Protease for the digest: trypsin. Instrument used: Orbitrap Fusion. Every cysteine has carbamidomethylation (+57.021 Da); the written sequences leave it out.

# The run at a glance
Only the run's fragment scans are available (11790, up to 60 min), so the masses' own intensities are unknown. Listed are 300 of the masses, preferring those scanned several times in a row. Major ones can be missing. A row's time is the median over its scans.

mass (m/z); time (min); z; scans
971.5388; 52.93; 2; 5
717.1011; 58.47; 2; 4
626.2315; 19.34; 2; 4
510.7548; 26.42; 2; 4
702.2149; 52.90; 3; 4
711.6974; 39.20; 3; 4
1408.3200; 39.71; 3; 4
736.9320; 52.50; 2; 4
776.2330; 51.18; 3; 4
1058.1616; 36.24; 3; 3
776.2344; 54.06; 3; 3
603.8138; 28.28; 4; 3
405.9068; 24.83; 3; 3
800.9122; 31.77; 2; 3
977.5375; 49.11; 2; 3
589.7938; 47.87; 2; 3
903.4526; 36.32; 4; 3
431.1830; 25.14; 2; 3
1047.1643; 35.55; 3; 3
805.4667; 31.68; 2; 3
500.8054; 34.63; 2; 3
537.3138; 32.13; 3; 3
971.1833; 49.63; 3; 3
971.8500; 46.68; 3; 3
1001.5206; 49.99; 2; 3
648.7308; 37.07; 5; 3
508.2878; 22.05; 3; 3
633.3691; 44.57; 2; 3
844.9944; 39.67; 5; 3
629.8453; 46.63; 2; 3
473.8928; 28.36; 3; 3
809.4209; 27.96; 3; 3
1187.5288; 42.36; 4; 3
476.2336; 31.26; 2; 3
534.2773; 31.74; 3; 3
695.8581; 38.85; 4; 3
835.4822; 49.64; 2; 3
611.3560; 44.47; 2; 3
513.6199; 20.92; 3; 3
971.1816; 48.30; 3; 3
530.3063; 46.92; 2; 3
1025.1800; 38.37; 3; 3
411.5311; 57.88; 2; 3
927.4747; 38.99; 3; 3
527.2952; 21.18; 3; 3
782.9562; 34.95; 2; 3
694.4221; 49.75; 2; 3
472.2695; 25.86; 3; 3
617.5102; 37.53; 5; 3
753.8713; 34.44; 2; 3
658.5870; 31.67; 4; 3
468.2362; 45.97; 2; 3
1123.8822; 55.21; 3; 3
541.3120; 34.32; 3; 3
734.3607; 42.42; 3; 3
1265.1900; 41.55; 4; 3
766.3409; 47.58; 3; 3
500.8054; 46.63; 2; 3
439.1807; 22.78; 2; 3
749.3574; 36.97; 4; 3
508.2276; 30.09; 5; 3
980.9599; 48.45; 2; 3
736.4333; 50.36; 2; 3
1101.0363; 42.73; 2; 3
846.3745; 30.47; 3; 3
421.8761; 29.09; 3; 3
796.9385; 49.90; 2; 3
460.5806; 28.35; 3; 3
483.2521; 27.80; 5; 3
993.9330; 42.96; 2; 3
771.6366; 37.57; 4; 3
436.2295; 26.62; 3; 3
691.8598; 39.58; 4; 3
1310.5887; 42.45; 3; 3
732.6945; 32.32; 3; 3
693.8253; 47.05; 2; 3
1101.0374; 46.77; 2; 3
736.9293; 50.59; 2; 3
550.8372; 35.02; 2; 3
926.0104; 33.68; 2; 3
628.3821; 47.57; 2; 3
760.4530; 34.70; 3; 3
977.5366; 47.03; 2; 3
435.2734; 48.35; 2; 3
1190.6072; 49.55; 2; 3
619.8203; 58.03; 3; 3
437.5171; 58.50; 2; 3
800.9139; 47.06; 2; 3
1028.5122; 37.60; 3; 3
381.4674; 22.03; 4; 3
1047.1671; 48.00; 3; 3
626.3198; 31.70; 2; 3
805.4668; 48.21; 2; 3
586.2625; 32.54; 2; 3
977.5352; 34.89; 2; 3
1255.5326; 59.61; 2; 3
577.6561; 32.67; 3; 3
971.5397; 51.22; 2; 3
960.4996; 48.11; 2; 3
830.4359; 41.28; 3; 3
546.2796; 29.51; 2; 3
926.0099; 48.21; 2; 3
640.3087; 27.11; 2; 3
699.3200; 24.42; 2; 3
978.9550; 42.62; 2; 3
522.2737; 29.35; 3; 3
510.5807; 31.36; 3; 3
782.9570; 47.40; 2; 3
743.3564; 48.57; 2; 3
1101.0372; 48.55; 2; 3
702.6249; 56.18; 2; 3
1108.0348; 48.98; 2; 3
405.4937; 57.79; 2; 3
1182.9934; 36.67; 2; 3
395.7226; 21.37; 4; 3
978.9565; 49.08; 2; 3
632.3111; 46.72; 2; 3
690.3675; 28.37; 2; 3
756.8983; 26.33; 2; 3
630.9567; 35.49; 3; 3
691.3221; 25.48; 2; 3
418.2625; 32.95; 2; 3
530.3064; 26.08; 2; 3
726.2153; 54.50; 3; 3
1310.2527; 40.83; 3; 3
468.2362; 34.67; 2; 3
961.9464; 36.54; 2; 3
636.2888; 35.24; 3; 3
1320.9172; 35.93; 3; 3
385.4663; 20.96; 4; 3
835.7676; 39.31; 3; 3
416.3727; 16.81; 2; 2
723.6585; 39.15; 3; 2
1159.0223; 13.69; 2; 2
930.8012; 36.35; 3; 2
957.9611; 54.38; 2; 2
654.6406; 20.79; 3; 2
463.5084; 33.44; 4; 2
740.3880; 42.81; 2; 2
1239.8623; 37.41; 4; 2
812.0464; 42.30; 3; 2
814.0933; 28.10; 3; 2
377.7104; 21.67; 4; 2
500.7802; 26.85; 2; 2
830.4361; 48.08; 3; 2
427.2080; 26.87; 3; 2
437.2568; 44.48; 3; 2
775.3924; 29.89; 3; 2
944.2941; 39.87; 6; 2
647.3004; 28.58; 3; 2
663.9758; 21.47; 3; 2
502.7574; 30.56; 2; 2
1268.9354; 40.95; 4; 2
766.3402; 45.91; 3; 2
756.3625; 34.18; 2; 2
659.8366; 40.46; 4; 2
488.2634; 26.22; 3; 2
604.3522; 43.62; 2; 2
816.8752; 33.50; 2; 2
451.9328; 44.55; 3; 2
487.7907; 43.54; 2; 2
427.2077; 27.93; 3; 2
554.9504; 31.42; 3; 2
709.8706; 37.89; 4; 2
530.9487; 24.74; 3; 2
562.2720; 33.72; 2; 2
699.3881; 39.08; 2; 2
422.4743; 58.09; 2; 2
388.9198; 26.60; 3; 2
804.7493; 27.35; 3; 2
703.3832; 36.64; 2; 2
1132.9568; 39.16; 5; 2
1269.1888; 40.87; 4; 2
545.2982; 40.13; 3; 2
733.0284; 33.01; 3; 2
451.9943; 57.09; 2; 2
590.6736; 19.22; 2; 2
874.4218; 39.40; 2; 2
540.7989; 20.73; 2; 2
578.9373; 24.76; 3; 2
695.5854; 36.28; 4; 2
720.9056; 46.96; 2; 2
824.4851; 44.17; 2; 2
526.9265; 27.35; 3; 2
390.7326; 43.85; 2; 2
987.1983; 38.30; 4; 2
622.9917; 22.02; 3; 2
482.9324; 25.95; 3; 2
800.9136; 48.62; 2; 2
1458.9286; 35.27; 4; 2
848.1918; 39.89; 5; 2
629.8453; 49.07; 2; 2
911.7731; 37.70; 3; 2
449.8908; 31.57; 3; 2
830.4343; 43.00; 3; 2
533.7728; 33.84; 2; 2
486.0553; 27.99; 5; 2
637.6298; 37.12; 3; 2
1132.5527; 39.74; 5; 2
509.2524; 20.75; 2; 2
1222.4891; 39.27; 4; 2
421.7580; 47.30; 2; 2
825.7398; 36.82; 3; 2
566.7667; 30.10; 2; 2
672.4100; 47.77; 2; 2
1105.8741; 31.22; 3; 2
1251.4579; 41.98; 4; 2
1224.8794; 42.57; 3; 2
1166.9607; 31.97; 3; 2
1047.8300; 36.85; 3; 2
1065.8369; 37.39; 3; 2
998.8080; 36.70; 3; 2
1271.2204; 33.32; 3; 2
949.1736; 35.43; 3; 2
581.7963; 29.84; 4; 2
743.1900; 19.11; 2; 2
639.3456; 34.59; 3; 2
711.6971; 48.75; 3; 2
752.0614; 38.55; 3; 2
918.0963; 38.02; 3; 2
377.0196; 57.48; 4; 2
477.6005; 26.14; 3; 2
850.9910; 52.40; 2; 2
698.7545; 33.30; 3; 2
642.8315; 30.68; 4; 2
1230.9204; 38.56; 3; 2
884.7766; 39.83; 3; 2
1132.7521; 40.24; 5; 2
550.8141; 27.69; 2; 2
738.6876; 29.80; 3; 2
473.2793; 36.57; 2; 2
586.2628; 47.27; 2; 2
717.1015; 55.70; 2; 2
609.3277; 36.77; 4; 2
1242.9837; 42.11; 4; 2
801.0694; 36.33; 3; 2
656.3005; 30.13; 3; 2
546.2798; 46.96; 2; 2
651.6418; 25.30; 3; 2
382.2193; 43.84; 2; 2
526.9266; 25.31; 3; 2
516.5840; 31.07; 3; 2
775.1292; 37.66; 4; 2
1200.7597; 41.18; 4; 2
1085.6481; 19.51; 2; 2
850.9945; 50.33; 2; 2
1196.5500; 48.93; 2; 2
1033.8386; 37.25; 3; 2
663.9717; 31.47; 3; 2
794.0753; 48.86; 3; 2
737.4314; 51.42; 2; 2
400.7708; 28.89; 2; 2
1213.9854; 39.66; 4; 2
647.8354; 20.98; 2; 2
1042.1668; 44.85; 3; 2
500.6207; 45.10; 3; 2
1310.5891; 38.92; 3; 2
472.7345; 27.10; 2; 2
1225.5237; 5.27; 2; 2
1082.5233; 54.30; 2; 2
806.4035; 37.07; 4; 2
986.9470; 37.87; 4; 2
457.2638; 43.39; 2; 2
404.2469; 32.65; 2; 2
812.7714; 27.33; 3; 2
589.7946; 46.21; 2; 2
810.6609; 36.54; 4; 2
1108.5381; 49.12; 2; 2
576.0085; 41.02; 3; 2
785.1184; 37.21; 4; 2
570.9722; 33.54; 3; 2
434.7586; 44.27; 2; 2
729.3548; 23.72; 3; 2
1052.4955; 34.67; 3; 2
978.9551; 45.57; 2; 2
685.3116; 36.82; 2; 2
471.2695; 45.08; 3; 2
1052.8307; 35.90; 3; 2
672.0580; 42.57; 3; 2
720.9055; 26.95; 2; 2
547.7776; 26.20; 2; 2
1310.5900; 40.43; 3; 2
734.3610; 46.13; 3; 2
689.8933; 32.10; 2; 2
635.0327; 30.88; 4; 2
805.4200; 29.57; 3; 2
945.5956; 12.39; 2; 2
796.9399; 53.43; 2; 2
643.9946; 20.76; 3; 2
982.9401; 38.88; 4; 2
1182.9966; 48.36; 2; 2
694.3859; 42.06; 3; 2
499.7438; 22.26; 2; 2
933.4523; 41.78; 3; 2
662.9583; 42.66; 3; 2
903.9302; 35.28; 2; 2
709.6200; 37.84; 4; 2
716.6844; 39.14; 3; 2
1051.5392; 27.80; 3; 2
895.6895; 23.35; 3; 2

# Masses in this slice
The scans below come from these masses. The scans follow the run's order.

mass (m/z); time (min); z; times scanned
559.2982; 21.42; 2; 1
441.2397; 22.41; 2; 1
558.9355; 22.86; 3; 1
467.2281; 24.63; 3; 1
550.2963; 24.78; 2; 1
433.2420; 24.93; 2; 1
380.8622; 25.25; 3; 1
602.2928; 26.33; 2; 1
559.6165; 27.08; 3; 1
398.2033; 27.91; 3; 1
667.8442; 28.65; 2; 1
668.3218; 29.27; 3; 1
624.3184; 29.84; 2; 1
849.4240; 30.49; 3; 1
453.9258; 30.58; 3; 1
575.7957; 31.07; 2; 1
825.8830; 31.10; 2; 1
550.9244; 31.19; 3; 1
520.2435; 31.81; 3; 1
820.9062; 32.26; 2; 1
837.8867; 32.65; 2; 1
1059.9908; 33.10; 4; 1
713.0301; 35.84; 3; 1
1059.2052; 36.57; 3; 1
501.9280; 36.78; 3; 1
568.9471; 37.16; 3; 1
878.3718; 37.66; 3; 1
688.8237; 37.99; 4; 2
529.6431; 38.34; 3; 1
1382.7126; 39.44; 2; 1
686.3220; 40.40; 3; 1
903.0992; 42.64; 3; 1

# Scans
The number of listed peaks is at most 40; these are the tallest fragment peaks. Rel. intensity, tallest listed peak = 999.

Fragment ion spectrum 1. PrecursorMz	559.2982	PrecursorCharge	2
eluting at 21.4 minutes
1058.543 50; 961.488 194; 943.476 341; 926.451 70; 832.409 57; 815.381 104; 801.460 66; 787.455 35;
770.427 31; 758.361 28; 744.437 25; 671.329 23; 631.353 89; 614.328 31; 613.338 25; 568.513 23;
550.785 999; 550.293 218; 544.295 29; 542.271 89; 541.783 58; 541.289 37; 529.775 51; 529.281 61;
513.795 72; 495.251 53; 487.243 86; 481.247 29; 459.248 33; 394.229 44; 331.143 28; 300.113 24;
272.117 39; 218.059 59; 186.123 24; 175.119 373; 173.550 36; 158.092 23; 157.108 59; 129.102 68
Peptide matches:
1) RCGLPSSGKR (confidence 99%)
Peaks accounted for: 175.119 = y1+; 631.353 = y6+; 744.437 = y7+; 801.460 = y8+; 961.488 = y9+; 481.247 = y9++; 487.243 = b4+; 671.329 = b6+; 758.361 = b7+; 815.381 = b8+; 943.476 = b9+; 157.108 = y1-H2O+; 158.092 = y1-NH3+; 613.338 = y6-H2O+; 614.328 = y6-NH3+; 300.113 = b2-NH3+; 926.451 = b9-NH3+; 459.248 = a4+; 550.293 = precursor-H2O++; 550.785 = precursor-NH3++; 186.123 = internal GK; 218.059 = internal CG; 331.143 = internal CGL

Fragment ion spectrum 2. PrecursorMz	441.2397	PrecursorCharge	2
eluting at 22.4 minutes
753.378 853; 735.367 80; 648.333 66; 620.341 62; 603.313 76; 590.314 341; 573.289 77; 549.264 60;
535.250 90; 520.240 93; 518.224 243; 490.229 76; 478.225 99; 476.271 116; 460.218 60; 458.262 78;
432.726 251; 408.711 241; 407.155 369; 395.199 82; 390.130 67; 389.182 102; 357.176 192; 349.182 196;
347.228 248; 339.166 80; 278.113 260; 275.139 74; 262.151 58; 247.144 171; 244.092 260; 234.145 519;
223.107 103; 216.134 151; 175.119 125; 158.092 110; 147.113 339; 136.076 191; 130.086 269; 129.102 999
Peptide matches:
1) KYNELSK (confidence 99%)
Peaks accounted for: 147.113 = y1+; 234.145 = y2+; 347.228 = y3+; 476.271 = y4+; 590.314 = y5+; 753.378 = y6+; 535.250 = b4+; 648.333 = b5+; 735.367 = b6+; 129.102 = y1-H2O+; 130.086 = y1-NH3+; 216.134 = y2-H2O+; 458.262 = y4-H2O+; 573.289 = y5-NH3+; 275.139 = b2-NH3+; 389.182 = b3-NH3+; 518.224 = b4-NH3+; 620.341 = a5+; 432.726 = precursor-NH3++; 244.092 = internal NE; 278.113 = internal YN; 339.166 = internal NEL-H2O; 357.176 = internal NEL; 407.155 = internal YNE; 520.240 = internal YNEL; 136.076 = immonium Y

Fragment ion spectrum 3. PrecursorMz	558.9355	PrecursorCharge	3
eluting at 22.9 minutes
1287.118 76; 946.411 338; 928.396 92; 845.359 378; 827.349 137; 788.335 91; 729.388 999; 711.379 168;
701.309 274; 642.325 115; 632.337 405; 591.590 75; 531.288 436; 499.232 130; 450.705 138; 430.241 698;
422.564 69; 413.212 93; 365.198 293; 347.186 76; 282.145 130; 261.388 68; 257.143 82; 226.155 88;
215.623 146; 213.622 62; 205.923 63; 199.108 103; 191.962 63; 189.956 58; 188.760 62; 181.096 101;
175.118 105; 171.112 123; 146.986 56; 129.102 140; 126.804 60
Peptide matches:
1) KPSDASDSGTPTTPASR (confidence 99%)
Peaks accounted for: 175.118 = y1+; 430.241 = y4+; 215.623 = y4++; 531.288 = y5+; 632.337 = y6+; 729.388 = y7+; 365.198 = y7++; 226.155 = b2+; 701.309 = b7+; 788.335 = b8+; 845.359 = b9+; 946.411 = b10+; 413.212 = y4-NH3+; 257.143 = y5-H2O++; 711.379 = y7-H2O+; 827.349 = b9-H2O+; 928.396 = b10-H2O+; 171.112 = internal TP-CO; 181.096 = internal TP-H2O; 199.108 = internal TP

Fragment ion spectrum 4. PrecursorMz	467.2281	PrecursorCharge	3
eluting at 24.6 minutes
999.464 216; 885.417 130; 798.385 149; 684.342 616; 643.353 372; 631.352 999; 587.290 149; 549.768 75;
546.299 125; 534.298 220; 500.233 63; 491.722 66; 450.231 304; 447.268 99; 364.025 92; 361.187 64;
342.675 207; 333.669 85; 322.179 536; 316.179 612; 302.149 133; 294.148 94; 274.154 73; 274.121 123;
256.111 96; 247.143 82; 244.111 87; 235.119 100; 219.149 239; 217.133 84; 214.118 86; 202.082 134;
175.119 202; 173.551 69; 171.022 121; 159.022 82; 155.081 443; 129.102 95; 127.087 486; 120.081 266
Peptide matches:
1) GPFVNSNPHTSSR (confidence 99%)
Peaks accounted for: 175.119 = y1+; 450.231 = y4+; 587.290 = y5+; 294.148 = y5++; 684.342 = y6+; 342.675 = y6++; 798.385 = y7+; 885.417 = y8+; 999.464 = y9+; 500.233 = y9++; 549.768 = y10++; 155.081 = b2+; 302.149 = b3+; 333.669 = y6-H2O++; 491.722 = y9-NH3++; 127.087 = a2+; 274.154 = a3+; 202.082 = internal NS; 214.118 = internal VN; 219.149 = internal FV-CO; 235.119 = internal PH; 247.143 = internal FV; 361.187 = internal FVN; 120.081 = immonium F

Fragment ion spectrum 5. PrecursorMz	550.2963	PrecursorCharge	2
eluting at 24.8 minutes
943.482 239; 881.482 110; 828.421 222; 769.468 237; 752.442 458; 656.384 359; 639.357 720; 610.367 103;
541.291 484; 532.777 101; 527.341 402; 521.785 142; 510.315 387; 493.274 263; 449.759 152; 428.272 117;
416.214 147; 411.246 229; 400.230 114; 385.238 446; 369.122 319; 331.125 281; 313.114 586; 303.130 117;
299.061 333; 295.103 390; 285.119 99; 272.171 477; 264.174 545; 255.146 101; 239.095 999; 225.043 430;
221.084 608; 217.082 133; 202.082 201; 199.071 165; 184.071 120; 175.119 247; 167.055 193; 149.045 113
Peptide matches:
1) GGSEIEVRPR (confidence 99%)
Peaks accounted for: 175.119 = y1+; 272.171 = y2+; 428.272 = y3+; 527.341 = y4+; 656.384 = y5+; 769.468 = y6+; 385.238 = y6++; 449.759 = y7++; 493.274 = y8++; 521.785 = y9++; 202.082 = b3+; 331.125 = b4+; 828.421 = b8+; 255.146 = y2-NH3+; 411.246 = y3-NH3+; 510.315 = y4-NH3+; 639.357 = y5-NH3+; 752.442 = y6-NH3+; 881.482 = y7-NH3+; 184.071 = b3-H2O+; 313.114 = b4-H2O+; 303.130 = a4+; 541.291 = precursor-H2O++; 199.071 = internal SE-H2O; 217.082 = internal SE

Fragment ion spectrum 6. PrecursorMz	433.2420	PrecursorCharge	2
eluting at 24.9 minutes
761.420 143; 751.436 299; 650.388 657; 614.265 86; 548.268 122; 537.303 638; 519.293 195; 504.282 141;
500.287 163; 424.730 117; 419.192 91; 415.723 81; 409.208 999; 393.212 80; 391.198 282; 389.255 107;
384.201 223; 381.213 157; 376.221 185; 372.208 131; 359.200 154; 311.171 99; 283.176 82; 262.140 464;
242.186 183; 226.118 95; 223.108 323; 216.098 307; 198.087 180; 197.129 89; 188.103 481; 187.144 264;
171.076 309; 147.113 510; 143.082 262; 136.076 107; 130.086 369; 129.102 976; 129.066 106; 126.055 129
Peptide matches:
1) NTLKFDK (confidence 98%)
Peaks accounted for: 147.113 = y1+; 262.140 = y2+; 409.208 = y3+; 537.303 = y4+; 650.388 = y5+; 751.436 = y6+; 376.221 = y6++; 216.098 = b2+; 129.102 = y1-H2O+; 130.086 = y1-NH3+; 391.198 = y3-H2O+; 519.293 = y4-H2O+; 198.087 = b2-H2O+; 311.171 = b3-H2O+; 188.103 = a2+; 424.730 = precursor-NH3++; 242.186 = internal LK; 389.255 = internal LKF; 504.282 = internal LKFD

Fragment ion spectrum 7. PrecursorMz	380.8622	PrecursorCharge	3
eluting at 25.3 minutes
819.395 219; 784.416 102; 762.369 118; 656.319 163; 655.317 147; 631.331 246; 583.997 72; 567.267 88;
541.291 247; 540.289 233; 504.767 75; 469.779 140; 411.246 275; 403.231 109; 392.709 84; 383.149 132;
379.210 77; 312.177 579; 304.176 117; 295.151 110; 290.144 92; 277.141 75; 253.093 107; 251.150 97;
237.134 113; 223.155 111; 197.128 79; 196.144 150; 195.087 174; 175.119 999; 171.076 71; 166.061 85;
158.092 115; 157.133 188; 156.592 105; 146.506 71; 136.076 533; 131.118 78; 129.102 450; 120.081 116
Peptide matches:
1) ALHGMGYVHR (confidence 99%)
Peaks accounted for: 175.119 = y1+; 312.177 = y2+; 156.592 = y2++; 411.246 = y3+; 631.331 = y5+; 762.369 = y6+; 819.395 = y7+; 379.210 = b4+; 567.267 = b6+; 158.092 = y1-NH3+; 295.151 = y2-NH3+; 304.176 = b3-H2O+; 157.133 = a2+; 195.087 = internal HG; 223.155 = internal LH-CO; 237.134 = internal VH; 251.150 = internal LH; 383.149 = internal HGMG; 136.076 = immonium Y

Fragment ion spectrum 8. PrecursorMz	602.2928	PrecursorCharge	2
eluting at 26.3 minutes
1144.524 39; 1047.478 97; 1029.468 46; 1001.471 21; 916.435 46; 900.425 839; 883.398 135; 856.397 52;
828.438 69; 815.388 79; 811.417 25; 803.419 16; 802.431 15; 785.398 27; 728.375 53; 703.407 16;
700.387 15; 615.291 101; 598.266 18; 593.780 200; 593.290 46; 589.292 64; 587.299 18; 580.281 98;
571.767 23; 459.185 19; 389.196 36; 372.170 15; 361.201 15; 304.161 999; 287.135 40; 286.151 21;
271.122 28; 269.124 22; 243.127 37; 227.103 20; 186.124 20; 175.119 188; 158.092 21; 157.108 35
Peptide matches:
1) RMTPDLADER (confidence 99%)
Peaks accounted for: 175.119 = y1+; 304.161 = y2+; 815.388 = y7+; 916.435 = y8+; 1047.478 = y9+; 389.196 = b3+; 785.398 = b7+; 900.425 = b8+; 1029.468 = b9+; 157.108 = y1-H2O+; 158.092 = y1-NH3+; 286.151 = y2-H2O+; 287.135 = y2-NH3+; 271.122 = b2-NH3+; 372.170 = b3-NH3+; 883.398 = b8-NH3+; 361.201 = a3+; 1001.471 = a9+; 593.290 = precursor-H2O++; 593.780 = precursor-NH3++

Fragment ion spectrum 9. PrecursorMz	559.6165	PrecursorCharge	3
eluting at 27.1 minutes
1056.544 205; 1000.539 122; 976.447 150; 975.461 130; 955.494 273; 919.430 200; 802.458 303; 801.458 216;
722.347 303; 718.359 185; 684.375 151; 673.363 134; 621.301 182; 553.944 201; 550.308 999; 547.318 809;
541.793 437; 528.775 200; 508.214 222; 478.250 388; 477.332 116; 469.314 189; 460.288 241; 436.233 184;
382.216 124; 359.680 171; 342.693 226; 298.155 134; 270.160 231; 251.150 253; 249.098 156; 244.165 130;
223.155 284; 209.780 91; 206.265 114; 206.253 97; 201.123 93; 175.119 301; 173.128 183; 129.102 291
Peptide matches:
1) [+42.0106]-AEQHITPSSHSALTR (confidence 99%)
Peaks accounted for: 175.119 = y1+; 460.288 = y4+; 547.318 = y5+; 684.375 = y6+; 342.693 = y6++; 955.494 = y9+; 478.250 = y9++; 1056.544 = y10+; 528.775 = y10++; 436.233 = y12+++; 508.214 = b4+; 621.301 = b5+; 722.347 = b6+; 975.461 = b9-H2O+; 553.944 = precursor-NH3+++; 223.155 = internal HI-CO; 251.150 = internal HI

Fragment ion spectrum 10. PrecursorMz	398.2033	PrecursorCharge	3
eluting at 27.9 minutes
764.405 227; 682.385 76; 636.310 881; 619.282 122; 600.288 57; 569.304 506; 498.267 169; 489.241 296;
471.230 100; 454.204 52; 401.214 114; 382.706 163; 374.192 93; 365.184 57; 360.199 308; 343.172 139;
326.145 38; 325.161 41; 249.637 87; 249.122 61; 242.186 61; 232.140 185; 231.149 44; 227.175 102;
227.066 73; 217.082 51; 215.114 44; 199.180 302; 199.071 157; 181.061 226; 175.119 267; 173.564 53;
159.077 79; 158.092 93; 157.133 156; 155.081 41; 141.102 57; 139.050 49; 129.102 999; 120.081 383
Peptide matches:
1) EDALKFEQGR (confidence 99%)
Peaks accounted for: 175.119 = y1+; 232.140 = y2+; 360.199 = y3+; 489.241 = y4+; 636.310 = y5+; 764.405 = y6+; 382.706 = y6++; 158.092 = y1-NH3+; 215.114 = y2-NH3+; 343.172 = y3-NH3+; 471.230 = y4-H2O+; 619.282 = y5-NH3+; 374.192 = y6-NH3++; 227.066 = b2-H2O+; 217.082 = a2+; 242.186 = internal LK; 120.081 = immonium F

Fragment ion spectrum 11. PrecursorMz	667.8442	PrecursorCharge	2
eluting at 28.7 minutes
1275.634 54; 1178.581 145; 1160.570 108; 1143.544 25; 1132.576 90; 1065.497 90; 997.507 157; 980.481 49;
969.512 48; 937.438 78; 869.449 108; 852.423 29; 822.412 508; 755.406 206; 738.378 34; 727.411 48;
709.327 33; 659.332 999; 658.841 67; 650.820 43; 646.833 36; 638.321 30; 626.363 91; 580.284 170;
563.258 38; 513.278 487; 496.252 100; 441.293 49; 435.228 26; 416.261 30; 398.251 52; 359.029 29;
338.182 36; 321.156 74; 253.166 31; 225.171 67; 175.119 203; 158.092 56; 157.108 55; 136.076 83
Peptide matches:
1) RLQDLENQYR (confidence 99%)
Peaks accounted for: 175.119 = y1+; 338.182 = y2+; 580.284 = y4+; 709.327 = y5+; 822.412 = y6+; 937.438 = y7+; 1065.497 = y8+; 1178.581 = y9+; 398.251 = b3+; 513.278 = b4+; 626.363 = b5+; 755.406 = b6+; 869.449 = b7+; 435.228 = b7++; 997.507 = b8+; 1160.570 = b9+; 157.108 = y1-H2O+; 158.092 = y1-NH3+; 321.156 = y2-NH3+; 563.258 = y4-NH3+; 253.166 = b2-NH3+; 496.252 = b4-NH3+; 738.378 = b6-NH3+; 852.423 = b7-NH3+; 980.481 = b8-NH3+; 1143.544 = b9-NH3+; 727.411 = a6+; 969.512 = a8+; 1132.576 = a9+; 658.841 = precursor-H2O++; 659.332 = precursor-NH3++; 136.076 = immonium Y

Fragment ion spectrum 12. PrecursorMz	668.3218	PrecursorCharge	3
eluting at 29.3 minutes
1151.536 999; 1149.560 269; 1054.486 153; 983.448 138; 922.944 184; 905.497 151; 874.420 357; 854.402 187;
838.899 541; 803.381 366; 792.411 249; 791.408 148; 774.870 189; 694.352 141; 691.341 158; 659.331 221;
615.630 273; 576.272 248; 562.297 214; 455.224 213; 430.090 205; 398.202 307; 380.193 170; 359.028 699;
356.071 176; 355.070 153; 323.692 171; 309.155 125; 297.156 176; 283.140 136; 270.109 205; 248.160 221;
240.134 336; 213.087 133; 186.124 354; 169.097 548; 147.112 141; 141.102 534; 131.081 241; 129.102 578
Peptide matches:
1) SAPAAGPDGKAPEYEWQTK (confidence 80%)
2) SAPAAGPDGKPAEYEWQTK (confidence 20%)
The peaks leave doubt about the order of one residue pair.
Peaks accounted for (best match): 147.112 = y1+; 248.160 = y2+; 562.297 = y4+; 691.341 = y5+; 854.402 = y6+; 983.448 = y7+; 1151.536 = y9+; 576.272 = y9++; 774.870 = y13++; 803.381 = y14++; 838.899 = y15++; 874.420 = y16++; 922.944 = y17++; 615.630 = y17+++; 398.202 = b5+; 455.224 = b6+; 1149.560 = b13+; 129.102 = y1-H2O+; 309.155 = b4-H2O+; 380.193 = b5-H2O+; 131.081 = a2+; 141.102 = internal AP-CO; 169.097 = internal AP; 186.124 = internal GK; 213.087 = internal PD; 240.134 = internal APA; 270.109 = internal GPD; 297.156 = internal PAAG

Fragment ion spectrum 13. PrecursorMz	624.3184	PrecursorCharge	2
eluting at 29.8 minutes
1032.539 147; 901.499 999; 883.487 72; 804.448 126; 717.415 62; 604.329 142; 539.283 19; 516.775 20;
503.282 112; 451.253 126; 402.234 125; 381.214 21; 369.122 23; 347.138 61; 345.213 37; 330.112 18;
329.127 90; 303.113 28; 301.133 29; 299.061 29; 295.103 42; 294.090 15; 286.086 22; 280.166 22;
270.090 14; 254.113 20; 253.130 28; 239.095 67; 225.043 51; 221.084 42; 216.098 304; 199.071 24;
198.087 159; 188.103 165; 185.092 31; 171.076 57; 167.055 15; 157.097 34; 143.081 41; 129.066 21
Peptide matches:
1) NTMPSITTGPTK (confidence 99%)
Peaks accounted for: 345.213 = y3+; 402.234 = y4+; 503.282 = y5+; 604.329 = y6+; 717.415 = y7+; 804.448 = y8+; 901.499 = y9+; 451.253 = y9++; 1032.539 = y10+; 516.775 = y10++; 216.098 = b2+; 347.138 = b3+; 883.487 = y9-H2O+; 198.087 = b2-H2O+; 199.071 = b2-NH3+; 329.127 = b3-H2O+; 330.112 = b3-NH3+; 188.103 = a2+; 157.097 = internal PS-CO; 185.092 = internal PS

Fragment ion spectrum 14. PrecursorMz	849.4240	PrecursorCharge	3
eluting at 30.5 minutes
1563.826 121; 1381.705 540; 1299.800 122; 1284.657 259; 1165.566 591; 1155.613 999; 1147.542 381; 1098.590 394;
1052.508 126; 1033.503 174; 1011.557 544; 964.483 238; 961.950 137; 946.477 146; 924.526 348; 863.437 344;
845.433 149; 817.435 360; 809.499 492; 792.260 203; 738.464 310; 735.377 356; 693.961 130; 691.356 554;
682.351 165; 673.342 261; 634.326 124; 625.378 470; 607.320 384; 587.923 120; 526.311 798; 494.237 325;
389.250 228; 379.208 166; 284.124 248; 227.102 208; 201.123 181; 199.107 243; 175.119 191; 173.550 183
Peptide matches:
1) EVQHLQQTSNPEGSSDALVHTLR (confidence 99%)
Peaks accounted for: 175.119 = y1+; 389.250 = y3+; 526.311 = y4+; 625.378 = y5+; 738.464 = y6+; 809.499 = y7+; 924.526 = y8+; 1011.557 = y9+; 1098.590 = y10+; 1155.613 = y11+; 1284.657 = y12+; 1381.705 = y13+; 691.356 = y13++; 494.237 = b4+; 607.320 = b5+; 735.377 = b6+; 863.437 = b7+; 964.483 = b8+; 1165.566 = b10+; 682.351 = y13-H2O++; 845.433 = b7-H2O+; 946.477 = b8-H2O+; 1033.503 = b9-H2O+; 1147.542 = b10-H2O+; 201.123 = a2+; 199.107 = internal PE-CO; 227.102 = internal PE; 284.124 = internal PEG; 379.208 = internal QHL

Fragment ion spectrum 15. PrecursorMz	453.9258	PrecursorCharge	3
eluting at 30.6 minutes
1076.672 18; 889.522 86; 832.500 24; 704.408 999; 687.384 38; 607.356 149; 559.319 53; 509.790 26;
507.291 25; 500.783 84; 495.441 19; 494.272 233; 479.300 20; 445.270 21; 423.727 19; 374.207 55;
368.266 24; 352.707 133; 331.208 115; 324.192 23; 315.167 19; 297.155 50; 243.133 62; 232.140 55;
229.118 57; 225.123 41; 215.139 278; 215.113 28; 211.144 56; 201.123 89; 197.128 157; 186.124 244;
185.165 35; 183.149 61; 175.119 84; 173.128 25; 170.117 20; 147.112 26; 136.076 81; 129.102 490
Peptide matches:
1) ELVEGKPLYVGR (confidence 99%)
Peaks accounted for: 175.119 = y1+; 232.140 = y2+; 331.208 = y3+; 494.272 = y4+; 607.356 = y5+; 704.408 = y6+; 352.707 = y6++; 832.500 = y7+; 889.522 = y8+; 445.270 = y8++; 509.790 = y9++; 559.319 = y10++; 243.133 = b2+; 215.113 = y2-NH3+; 687.384 = y6-NH3+; 500.783 = y9-H2O++; 225.123 = b2-H2O+; 324.192 = b3-H2O+; 215.139 = a2+; 183.149 = internal PL-CO; 186.124 = internal GK; 201.123 = internal VE-CO; 211.144 = internal PL; 229.118 = internal VE; 297.155 = internal EGK-H2O; 315.167 = internal EGK; 374.207 = internal PLY; 136.076 = immonium Y

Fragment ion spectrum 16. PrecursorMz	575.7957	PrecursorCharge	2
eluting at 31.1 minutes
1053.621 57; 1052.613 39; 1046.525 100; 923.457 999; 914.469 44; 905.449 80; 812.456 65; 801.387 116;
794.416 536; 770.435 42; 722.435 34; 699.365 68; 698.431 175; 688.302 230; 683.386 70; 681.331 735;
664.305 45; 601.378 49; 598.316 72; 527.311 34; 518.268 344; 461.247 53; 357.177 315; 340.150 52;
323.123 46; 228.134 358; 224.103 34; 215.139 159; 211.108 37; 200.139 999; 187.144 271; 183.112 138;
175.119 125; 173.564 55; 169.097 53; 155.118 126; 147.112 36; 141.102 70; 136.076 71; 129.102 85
Peptide matches:
1) NIEIYGANTR (confidence 99%)
Peaks accounted for: 175.119 = y1+; 461.247 = y4+; 518.268 = y5+; 681.331 = y6+; 794.416 = y7+; 923.457 = y8+; 228.134 = b2+; 357.177 = b3+; 664.305 = y6-NH3+; 905.449 = y8-H2O+; 211.108 = b2-NH3+; 340.150 = b3-NH3+; 200.139 = a2+; 136.076 = immonium Y

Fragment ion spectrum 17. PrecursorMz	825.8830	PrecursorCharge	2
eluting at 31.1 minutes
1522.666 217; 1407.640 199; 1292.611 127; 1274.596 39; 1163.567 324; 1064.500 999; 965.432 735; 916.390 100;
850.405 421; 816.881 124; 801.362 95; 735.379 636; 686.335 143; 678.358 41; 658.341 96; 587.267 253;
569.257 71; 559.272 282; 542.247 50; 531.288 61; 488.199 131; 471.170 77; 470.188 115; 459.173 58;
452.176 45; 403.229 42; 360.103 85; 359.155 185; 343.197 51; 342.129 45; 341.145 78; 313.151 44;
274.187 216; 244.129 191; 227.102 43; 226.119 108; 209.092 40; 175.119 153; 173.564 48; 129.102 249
Peptide matches:
1) KDDEVVDDGFQEVR (confidence 99%)
Peaks accounted for: 175.119 = y1+; 274.187 = y2+; 403.229 = y3+; 531.288 = y4+; 678.358 = y5+; 735.379 = y6+; 850.405 = y7+; 965.432 = y8+; 1064.500 = y9+; 1163.567 = y10+; 1292.611 = y11+; 1407.640 = y12+; 1522.666 = y13+; 244.129 = b2+; 359.155 = b3+; 488.199 = b4+; 587.267 = b5+; 686.335 = b6+; 801.362 = b7+; 916.390 = b8+; 1274.596 = y11-H2O+; 226.119 = b2-H2O+; 227.102 = b2-NH3+; 341.145 = b3-H2O+; 342.129 = b3-NH3+; 470.188 = b4-H2O+; 471.170 = b4-NH3+; 569.257 = b5-H2O+; 559.272 = a5+; 658.341 = a6+; 816.881 = precursor-H2O++; 360.103 = internal DDE; 459.173 = internal DDEV

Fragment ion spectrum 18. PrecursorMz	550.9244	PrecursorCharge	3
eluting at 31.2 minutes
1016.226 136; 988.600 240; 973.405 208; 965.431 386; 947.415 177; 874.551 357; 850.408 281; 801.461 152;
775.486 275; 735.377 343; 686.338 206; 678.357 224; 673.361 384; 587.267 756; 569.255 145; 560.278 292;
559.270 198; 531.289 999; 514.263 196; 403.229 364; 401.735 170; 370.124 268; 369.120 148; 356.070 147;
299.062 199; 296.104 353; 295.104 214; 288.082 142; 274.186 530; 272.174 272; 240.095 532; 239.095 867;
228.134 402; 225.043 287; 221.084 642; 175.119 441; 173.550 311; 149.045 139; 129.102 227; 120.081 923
The same neutral mass as scan 17, at another charge and at about the same time. Recurring here: scan 17's y1+, y2+, y3+, y4+, y5+, y6+, y7+ and y8+.
Peptide matches:
1) KDDEVVDDGFQEVR (confidence 99%)
Peaks accounted for: 175.119 = y1+; 274.186 = y2+; 403.229 = y3+; 531.289 = y4+; 678.357 = y5+; 735.377 = y6+; 850.408 = y7+; 965.431 = y8+; 587.267 = b5+; 686.338 = b6+; 973.405 = b9+; 514.263 = y4-NH3+; 947.415 = y8-H2O+; 569.255 = b5-H2O+; 559.270 = a5+; 288.082 = internal DDG; 120.081 = immonium F

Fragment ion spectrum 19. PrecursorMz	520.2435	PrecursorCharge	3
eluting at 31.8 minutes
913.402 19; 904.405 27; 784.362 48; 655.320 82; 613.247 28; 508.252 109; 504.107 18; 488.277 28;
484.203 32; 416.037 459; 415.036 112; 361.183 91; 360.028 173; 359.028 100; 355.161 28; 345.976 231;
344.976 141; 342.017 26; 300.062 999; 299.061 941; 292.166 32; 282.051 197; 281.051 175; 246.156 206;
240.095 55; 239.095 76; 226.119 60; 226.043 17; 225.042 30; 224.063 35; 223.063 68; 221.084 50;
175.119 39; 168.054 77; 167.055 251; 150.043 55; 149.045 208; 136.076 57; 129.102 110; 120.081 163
Peptide matches:
1) YKPQEEEFFDAR (confidence 99%)
Peaks accounted for: 175.119 = y1+; 246.156 = y2+; 361.183 = y3+; 508.252 = y4+; 655.320 = y5+; 784.362 = y6+; 913.402 = y7+; 292.166 = b2+; 904.405 = b7+; 120.081 = immonium F; 136.076 = immonium Y

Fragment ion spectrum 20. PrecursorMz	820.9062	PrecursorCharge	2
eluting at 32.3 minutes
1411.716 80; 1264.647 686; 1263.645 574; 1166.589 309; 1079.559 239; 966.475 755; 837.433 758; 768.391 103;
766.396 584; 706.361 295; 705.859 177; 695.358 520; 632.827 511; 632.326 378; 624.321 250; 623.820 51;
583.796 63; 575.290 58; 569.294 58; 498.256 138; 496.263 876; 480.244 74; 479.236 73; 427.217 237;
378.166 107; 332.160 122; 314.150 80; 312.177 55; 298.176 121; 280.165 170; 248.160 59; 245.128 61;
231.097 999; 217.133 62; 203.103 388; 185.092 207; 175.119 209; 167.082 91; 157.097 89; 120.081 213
Peptide matches:
1) TEFPSLEAAAQPSHR (confidence 99%)
Peaks accounted for: 175.119 = y1+; 312.177 = y2+; 496.263 = y4+; 624.321 = y5+; 695.358 = y6+; 766.396 = y7+; 837.433 = y8+; 966.475 = y9+; 1079.559 = y10+; 1166.589 = y11+; 583.796 = y11++; 1263.645 = y12+; 632.326 = y12++; 705.859 = y13++; 231.097 = b2+; 378.166 = b3+; 479.236 = y4-NH3+; 575.290 = y11-NH3++; 203.103 = a2+; 157.097 = internal PS-CO; 167.082 = internal PS-H2O; 185.092 = internal PS; 217.133 = internal FP-CO; 245.128 = internal FP; 280.165 = internal PSL-H2O; 298.176 = internal PSL; 314.150 = internal FPS-H2O; 332.160 = internal FPS; 427.217 = internal PSLE; 498.256 = internal PSLEA; 569.294 = internal PSLEAA; 120.081 = immonium F; 632.827 = y12++ 13C; 706.361 = y13++ 13C; 1264.647 = y12+ 13C

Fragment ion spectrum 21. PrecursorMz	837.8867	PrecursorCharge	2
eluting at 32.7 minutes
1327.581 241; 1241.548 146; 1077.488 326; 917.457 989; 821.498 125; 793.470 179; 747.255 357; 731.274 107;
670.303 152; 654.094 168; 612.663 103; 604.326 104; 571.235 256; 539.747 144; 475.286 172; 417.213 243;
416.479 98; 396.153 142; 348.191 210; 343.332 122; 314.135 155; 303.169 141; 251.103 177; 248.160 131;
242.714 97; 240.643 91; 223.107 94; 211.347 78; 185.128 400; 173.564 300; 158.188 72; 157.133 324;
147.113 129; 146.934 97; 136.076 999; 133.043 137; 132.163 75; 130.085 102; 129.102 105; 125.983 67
Peptide matches:
1) ALYSYCPDTEQVTK (confidence 99%)
Peaks accounted for: 147.113 = y1+; 248.160 = y2+; 475.286 = y4+; 604.326 = y5+; 917.457 = y8+; 1077.488 = y9+; 1327.581 = y11+; 185.128 = b2+; 348.191 = b3+; 129.102 = y1-H2O+; 130.085 = y1-NH3+; 417.213 = b4-H2O+; 157.133 = a2+; 223.107 = internal YS-CO; 251.103 = internal YS; 314.135 = internal PDT; 571.235 = internal PDTEQ; 670.303 = internal PDTEQV; 133.043 = immonium C(cam); 136.076 = immonium Y

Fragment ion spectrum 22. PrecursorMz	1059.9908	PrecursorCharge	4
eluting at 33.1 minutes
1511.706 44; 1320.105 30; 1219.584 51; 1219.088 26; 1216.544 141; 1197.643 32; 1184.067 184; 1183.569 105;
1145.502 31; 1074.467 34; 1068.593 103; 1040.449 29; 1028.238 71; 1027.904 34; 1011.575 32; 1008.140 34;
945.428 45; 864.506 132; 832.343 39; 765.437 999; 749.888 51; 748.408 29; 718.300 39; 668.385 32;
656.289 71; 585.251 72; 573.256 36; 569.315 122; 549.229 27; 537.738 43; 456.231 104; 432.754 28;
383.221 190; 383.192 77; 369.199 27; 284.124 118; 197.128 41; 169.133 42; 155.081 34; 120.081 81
Peptide matches:
1) GSDSNKENIEAAPGEVSDAPPTKQDDEEEEGFVPVISHGR (confidence 90%)
Peaks accounted for: 369.199 = y3+; 456.231 = y4+; 569.315 = y5+; 668.385 = y6+; 765.437 = y7+; 383.221 = y7++; 864.506 = y8+; 432.754 = y8++; 1011.575 = y9+; 1068.593 = y10+; 1197.643 = y11+; 1183.569 = y21++; 1219.088 = y22++; 1320.105 = y24++; 718.300 = b7+; 832.343 = b8+; 945.428 = b9+; 1074.467 = b10+; 537.738 = b10++; 1145.502 = b11+; 573.256 = b11++; 1216.544 = b12+; 748.408 = y7-NH3+; 155.081 = internal PG; 169.133 = internal VP-CO; 197.128 = internal VP; 284.124 = internal PGE; 383.192 = internal PGEV; 585.251 = internal PGEVSD; 120.081 = immonium F; 1184.067 = y21++ 13C; 1219.584 = y22++ 13C

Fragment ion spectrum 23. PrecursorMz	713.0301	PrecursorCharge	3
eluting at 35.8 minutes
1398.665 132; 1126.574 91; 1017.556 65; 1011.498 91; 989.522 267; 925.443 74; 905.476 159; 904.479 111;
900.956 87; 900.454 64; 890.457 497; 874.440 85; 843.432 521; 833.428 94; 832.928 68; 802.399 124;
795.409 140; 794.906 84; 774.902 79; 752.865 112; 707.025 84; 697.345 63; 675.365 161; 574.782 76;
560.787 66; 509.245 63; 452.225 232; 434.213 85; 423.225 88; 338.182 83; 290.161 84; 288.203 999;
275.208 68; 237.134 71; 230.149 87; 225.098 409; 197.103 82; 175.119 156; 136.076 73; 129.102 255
Peptide matches:
1) HSLNPPVEHHVGWIMDIR (confidence 99%)
Peaks accounted for: 175.119 = y1+; 288.203 = y2+; 833.428 = y6+; 890.457 = y7+; 989.522 = y8+; 1126.574 = y9+; 794.906 = y13++; 843.432 = y14++; 900.454 = y15++; 225.098 = b2+; 338.182 = b3+; 452.225 = b4+; 874.440 = b8+; 1011.498 = b9+; 574.782 = b10++; 925.443 = b16++; 434.213 = b4-H2O+; 197.103 = a2+; 707.025 = precursor-H2O+++; 237.134 = internal HV; 423.225 = internal PPVE; 697.345 = internal PPVEHH; 795.409 = y13++ 13C; 900.956 = y15++ 13C

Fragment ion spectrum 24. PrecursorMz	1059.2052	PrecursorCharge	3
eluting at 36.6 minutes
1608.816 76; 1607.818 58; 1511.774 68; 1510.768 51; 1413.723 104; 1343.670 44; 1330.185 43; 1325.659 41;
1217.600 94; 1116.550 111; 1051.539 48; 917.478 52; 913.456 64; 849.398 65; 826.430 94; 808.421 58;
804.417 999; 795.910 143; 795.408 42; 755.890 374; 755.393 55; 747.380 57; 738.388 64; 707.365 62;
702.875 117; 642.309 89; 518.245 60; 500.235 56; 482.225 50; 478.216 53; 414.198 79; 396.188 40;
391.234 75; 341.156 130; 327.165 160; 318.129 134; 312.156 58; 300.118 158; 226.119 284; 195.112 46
Peptide matches:
1) TSELSPQTSVELAPQPPPVTGPIGSGVAHHAN (confidence 90%)
Peaks accounted for: 341.156 = y3+; 478.216 = y4+; 849.398 = y9+; 1116.550 = y12+; 1217.600 = y13+; 1413.723 = y15+; 707.365 = y15++; 1510.768 = y16+; 755.890 = y16++; 1607.818 = y17+; 804.417 = y17++; 318.129 = b3+; 518.245 = b5+; 1343.670 = b13+; 747.380 = y16-NH3++; 795.408 = y17-H2O++; 795.910 = y17-NH3++; 300.118 = b3-H2O+; 500.235 = b5-H2O+; 1325.659 = b13-H2O+; 195.112 = internal PP; 226.119 = internal PQ; 327.165 = internal PQT; 391.234 = internal PPPV; 414.198 = internal SPQT; 642.309 = internal PQTSVE; 1511.774 = y16+ 13C; 1608.816 = y17+ 13C

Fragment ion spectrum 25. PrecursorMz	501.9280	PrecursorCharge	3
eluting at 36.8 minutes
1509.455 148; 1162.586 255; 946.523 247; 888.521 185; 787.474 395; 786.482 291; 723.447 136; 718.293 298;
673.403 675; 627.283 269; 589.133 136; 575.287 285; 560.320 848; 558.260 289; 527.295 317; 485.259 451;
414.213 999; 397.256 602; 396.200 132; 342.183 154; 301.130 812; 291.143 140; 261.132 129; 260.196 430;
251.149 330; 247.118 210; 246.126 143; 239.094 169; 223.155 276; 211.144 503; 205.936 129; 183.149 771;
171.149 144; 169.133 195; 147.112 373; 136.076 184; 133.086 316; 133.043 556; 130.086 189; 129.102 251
Peptide matches:
1) PLMSECLLYHIK (confidence 99%)
Peaks accounted for: 147.112 = y1+; 260.196 = y2+; 397.256 = y3+; 560.320 = y4+; 673.403 = y5+; 786.482 = y6+; 946.523 = y7+; 1162.586 = y9+; 211.144 = b2+; 342.183 = b3+; 558.260 = b5+; 718.293 = b6+; 129.102 = y1-H2O+; 130.086 = y1-NH3+; 183.149 = a2+; 223.155 = internal HI-CO; 251.149 = internal HI; 301.130 = internal YH; 414.213 = internal LYH; 527.295 = internal LLYH; 133.043 = immonium C(cam); 136.076 = immonium Y

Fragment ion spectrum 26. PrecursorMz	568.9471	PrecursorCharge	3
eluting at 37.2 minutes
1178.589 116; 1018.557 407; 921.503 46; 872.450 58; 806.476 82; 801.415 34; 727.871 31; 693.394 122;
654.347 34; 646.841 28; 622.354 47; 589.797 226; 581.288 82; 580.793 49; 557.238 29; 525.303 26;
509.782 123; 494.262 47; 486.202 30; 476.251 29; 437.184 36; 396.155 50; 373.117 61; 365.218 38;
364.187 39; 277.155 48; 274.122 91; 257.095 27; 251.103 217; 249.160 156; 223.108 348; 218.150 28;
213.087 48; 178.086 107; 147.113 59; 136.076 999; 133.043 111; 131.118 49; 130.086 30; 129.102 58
Peptide matches:
1) YSYICPDIAKEFAK (confidence 99%)
Peaks accounted for: 147.113 = y1+; 218.150 = y2+; 365.218 = y3+; 494.262 = y4+; 622.354 = y5+; 693.394 = y6+; 806.476 = y7+; 921.503 = y8+; 1018.557 = y9+; 509.782 = y9++; 1178.589 = y10+; 589.797 = y10++; 727.871 = y12++; 251.103 = b2+; 129.102 = y1-H2O+; 130.086 = y1-NH3+; 476.251 = y4-H2O+; 580.793 = y10-H2O++; 581.288 = y10-NH3++; 396.155 = b3-H2O+; 223.108 = a2+; 213.087 = internal PD; 249.160 = internal YI-CO; 274.122 = internal IC; 277.155 = internal YI; 364.187 = internal SYI; 373.117 = internal CPD; 437.184 = internal YIC; 486.202 = internal ICPD; 525.303 = internal PDIAK; 654.347 = internal PDIAKE; 133.043 = immonium C(cam); 136.076 = immonium Y

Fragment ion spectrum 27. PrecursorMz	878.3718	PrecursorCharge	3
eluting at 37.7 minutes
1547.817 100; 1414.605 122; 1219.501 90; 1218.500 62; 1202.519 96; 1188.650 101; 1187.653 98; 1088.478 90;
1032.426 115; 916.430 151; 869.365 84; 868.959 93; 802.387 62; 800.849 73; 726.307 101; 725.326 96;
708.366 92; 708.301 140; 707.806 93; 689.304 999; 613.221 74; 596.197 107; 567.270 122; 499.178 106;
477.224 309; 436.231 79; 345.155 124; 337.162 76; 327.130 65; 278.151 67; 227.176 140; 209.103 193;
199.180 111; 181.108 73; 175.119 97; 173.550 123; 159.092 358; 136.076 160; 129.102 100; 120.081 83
Peptide matches:
1) CFKDGNFYWPDNGDNIPDAACR at M+1 (confidence 90%)
Peaks accounted for: 175.119 = y1+; 477.224 = y4+; 689.304 = y6+; 345.155 = y6++; 802.387 = y7+; 916.430 = y8+; 1088.478 = y10+; 1202.519 = y11+; 1414.605 = y13+; 707.806 = y13++; 800.849 = y14++; 869.365 = b7+; 1032.426 = b8+; 1218.500 = b9+; 327.130 = internal PDN; 499.178 = internal PDNGD; 613.221 = internal PDNGDN; 120.081 = immonium F; 136.076 = immonium Y; 159.092 = immonium W; 1219.501 = b9+ 13C

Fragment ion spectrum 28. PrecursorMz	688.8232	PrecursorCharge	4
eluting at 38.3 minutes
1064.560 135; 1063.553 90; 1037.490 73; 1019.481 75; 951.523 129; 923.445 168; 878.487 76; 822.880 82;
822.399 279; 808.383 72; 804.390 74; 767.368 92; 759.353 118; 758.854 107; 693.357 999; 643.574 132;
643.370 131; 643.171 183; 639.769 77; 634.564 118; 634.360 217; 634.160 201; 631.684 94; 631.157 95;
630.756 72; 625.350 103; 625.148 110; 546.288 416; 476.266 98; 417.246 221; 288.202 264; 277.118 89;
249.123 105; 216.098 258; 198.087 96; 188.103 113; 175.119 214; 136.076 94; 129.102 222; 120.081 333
Peptide matches:
1) NTLKFDKDYDFEQANTEFEELR (confidence 99%)
Peaks accounted for: 175.119 = y1+; 288.202 = y2+; 417.246 = y3+; 546.288 = y4+; 693.357 = y5+; 822.399 = y6+; 923.445 = y7+; 1037.490 = y8+; 216.098 = b2+; 758.854 = b12++; 822.880 = b13++; 804.390 = y6-H2O+; 1019.481 = y8-H2O+; 198.087 = b2-H2O+; 188.103 = a2+; 249.123 = internal FE-CO; 277.118 = internal FE; 120.081 = immonium F; 136.076 = immonium Y; 759.353 = b12++ 13C

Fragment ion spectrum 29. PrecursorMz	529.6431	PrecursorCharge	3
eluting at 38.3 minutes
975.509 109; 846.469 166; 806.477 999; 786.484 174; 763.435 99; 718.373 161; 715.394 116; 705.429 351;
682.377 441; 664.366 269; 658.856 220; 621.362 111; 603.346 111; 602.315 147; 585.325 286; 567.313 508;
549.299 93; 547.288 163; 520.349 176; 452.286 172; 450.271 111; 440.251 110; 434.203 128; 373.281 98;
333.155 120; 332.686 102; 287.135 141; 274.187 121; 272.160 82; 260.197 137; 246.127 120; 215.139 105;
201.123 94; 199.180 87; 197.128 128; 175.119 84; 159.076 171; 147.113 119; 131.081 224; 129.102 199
Peptide matches:
1) ELKVDPVTGQFLLK (confidence 99%)
Peaks accounted for: 147.113 = y1+; 260.197 = y2+; 373.281 = y3+; 520.349 = y4+; 705.429 = y6+; 806.477 = y7+; 585.325 = b5+; 682.377 = b6+; 664.366 = b12++; 129.102 = y1-H2O+; 452.286 = b4-H2O+; 567.313 = b5-H2O+; 332.686 = b6-H2O++; 763.435 = b7-H2O+; 215.139 = a2+; 197.128 = internal PV; 201.123 = internal VT; 287.135 = internal TGQ; 333.155 = internal GQF; 434.203 = internal TGQF; 440.251 = internal KVDP
Apparently also in the isolation window: SALLDLEKDSLEVR (3+), giving 159.076 = b2+; 175.119 = y1+; 272.160 = b3+; 274.187 = y2+; 603.346 = y5+; 718.373 = y6+; 846.469 = y7+; 975.509 = y8+

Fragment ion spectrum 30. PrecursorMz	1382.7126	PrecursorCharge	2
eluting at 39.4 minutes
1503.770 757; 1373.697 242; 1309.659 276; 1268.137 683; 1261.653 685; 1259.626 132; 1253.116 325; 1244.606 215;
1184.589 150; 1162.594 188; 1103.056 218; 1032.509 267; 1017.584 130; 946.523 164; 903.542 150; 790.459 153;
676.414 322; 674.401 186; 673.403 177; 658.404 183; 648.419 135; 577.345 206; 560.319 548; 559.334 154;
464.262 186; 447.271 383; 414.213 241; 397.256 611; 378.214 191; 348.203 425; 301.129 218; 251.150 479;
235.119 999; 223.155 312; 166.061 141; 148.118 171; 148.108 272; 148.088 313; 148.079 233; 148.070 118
Relative to scan 25, this peptide measures about 1260.65 Da heavier. Shared peaks include scan 25's y3+, y4+, y5+, y7+ and y9+.
Peptide matches:
1) KTPHLVNLNEDPLMSECLLYHIK (confidence 99%)
Peaks accounted for: 397.256 = y3+; 560.319 = y4+; 673.403 = y5+; 946.523 = y7+; 1162.594 = y9+; 1503.770 = y12+; 1268.137 = y21++; 464.262 = b4+; 577.345 = b5+; 676.414 = b6+; 790.459 = b7+; 903.542 = b8+; 1017.584 = b9+; 1261.653 = b11+; 1103.056 = b19++; 1184.589 = b20++; 1253.116 = b21++; 1309.659 = b22++; 1259.626 = y21-NH3++; 559.334 = b5-H2O+; 658.404 = b6-H2O+; 648.419 = a6+; 1373.697 = precursor-H2O++; 223.155 = internal HL-CO; 235.119 = internal PH; 251.150 = internal HL; 301.129 = internal YH; 348.203 = internal PHL; 414.213 = internal LYH; 447.271 = internal PHLV; 674.401 = internal PHLVNL

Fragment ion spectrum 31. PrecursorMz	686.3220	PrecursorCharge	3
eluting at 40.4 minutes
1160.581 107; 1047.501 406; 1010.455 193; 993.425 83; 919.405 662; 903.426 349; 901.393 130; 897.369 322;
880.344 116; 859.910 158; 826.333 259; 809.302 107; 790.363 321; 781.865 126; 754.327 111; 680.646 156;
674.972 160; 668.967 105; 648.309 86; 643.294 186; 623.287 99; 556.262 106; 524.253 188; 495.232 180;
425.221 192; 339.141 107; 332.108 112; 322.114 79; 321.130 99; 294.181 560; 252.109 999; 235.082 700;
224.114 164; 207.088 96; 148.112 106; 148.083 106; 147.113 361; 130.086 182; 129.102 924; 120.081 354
Peptide matches:
1) NHSGVSEDALKEFSMMFK (confidence 99%)
Peaks accounted for: 147.113 = y1+; 294.181 = y2+; 425.221 = y3+; 556.262 = y4+; 643.294 = y5+; 790.363 = y6+; 919.405 = y7+; 1047.501 = y8+; 524.253 = y8++; 1160.581 = y9+; 781.865 = y13++; 859.910 = y15++; 903.426 = y16++; 648.309 = y17+++; 252.109 = b2+; 339.141 = b3+; 495.232 = b5+; 826.333 = b8+; 897.369 = b9+; 1010.455 = b10+; 129.102 = y1-H2O+; 130.086 = y1-NH3+; 901.393 = y7-H2O+; 235.082 = b2-NH3+; 321.130 = b3-H2O+; 322.114 = b3-NH3+; 809.302 = b8-NH3+; 880.344 = b9-NH3+; 993.425 = b10-NH3+; 224.114 = a2+; 680.646 = precursor-NH3+++; 332.108 = internal SED; 120.081 = immonium F

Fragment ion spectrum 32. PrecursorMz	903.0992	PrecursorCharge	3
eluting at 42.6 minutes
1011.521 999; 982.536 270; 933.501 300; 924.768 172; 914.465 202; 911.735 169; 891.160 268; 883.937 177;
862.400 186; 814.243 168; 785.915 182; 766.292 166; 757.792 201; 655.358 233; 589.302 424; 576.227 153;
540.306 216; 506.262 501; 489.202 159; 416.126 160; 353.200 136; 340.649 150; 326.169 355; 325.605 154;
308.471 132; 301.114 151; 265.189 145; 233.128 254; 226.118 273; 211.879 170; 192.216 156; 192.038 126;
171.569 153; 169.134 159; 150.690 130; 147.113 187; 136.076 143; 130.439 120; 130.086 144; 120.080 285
Peptide matches: unknown

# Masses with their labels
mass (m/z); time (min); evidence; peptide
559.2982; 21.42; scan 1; RCGLPSSGKR
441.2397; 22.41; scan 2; KYNELSK
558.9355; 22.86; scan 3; KPSDASDSGTPTTPASR
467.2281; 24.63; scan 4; GPFVNSNPHTSSR
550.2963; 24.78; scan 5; GGSEIEVRPR
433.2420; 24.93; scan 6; NTLKFDK
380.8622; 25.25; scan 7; ALHGMGYVHR
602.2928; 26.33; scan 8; RMTPDLADER
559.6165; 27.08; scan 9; [+42.0106]-AEQHITPSSHSALTR
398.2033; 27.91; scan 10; EDALKFEQGR
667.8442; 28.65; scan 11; RLQDLENQYR
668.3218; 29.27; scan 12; SAPAAGPDGKAPEYEWQTK (uncertain)
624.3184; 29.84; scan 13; NTMPSITTGPTK
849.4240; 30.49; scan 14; EVQHLQQTSNPEGSSDALVHTLR
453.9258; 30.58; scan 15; ELVEGKPLYVGR
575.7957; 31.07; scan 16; NIEIYGANTR
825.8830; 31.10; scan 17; KDDEVVDDGFQEVR
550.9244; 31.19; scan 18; KDDEVVDDGFQEVR
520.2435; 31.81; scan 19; YKPQEEEFFDAR
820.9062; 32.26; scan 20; TEFPSLEAAAQPSHR
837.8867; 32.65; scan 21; ALYSYCPDTEQVTK
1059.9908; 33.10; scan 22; GSDSNKENIEAAPGEVSDAPPTKQDDEEEEGFVPVISHGR
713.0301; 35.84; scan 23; HSLNPPVEHHVGWIMDIR
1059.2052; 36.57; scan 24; TSELSPQTSVELAPQPPPVTGPIGSGVAHHAN
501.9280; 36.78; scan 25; PLMSECLLYHIK
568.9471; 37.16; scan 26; YSYICPDIAKEFAK
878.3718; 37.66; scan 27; CFKDGNFYWPDNGDNIPDAACR at M+1
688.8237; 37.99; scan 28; NTLKFDKDYDFEQANTEFEELR
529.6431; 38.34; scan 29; ELKVDPVTGQFLLK
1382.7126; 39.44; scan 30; KTPHLVNLNEDPLMSECLLYHIK
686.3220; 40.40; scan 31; NHSGVSEDALKEFSMMFK
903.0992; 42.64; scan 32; unknown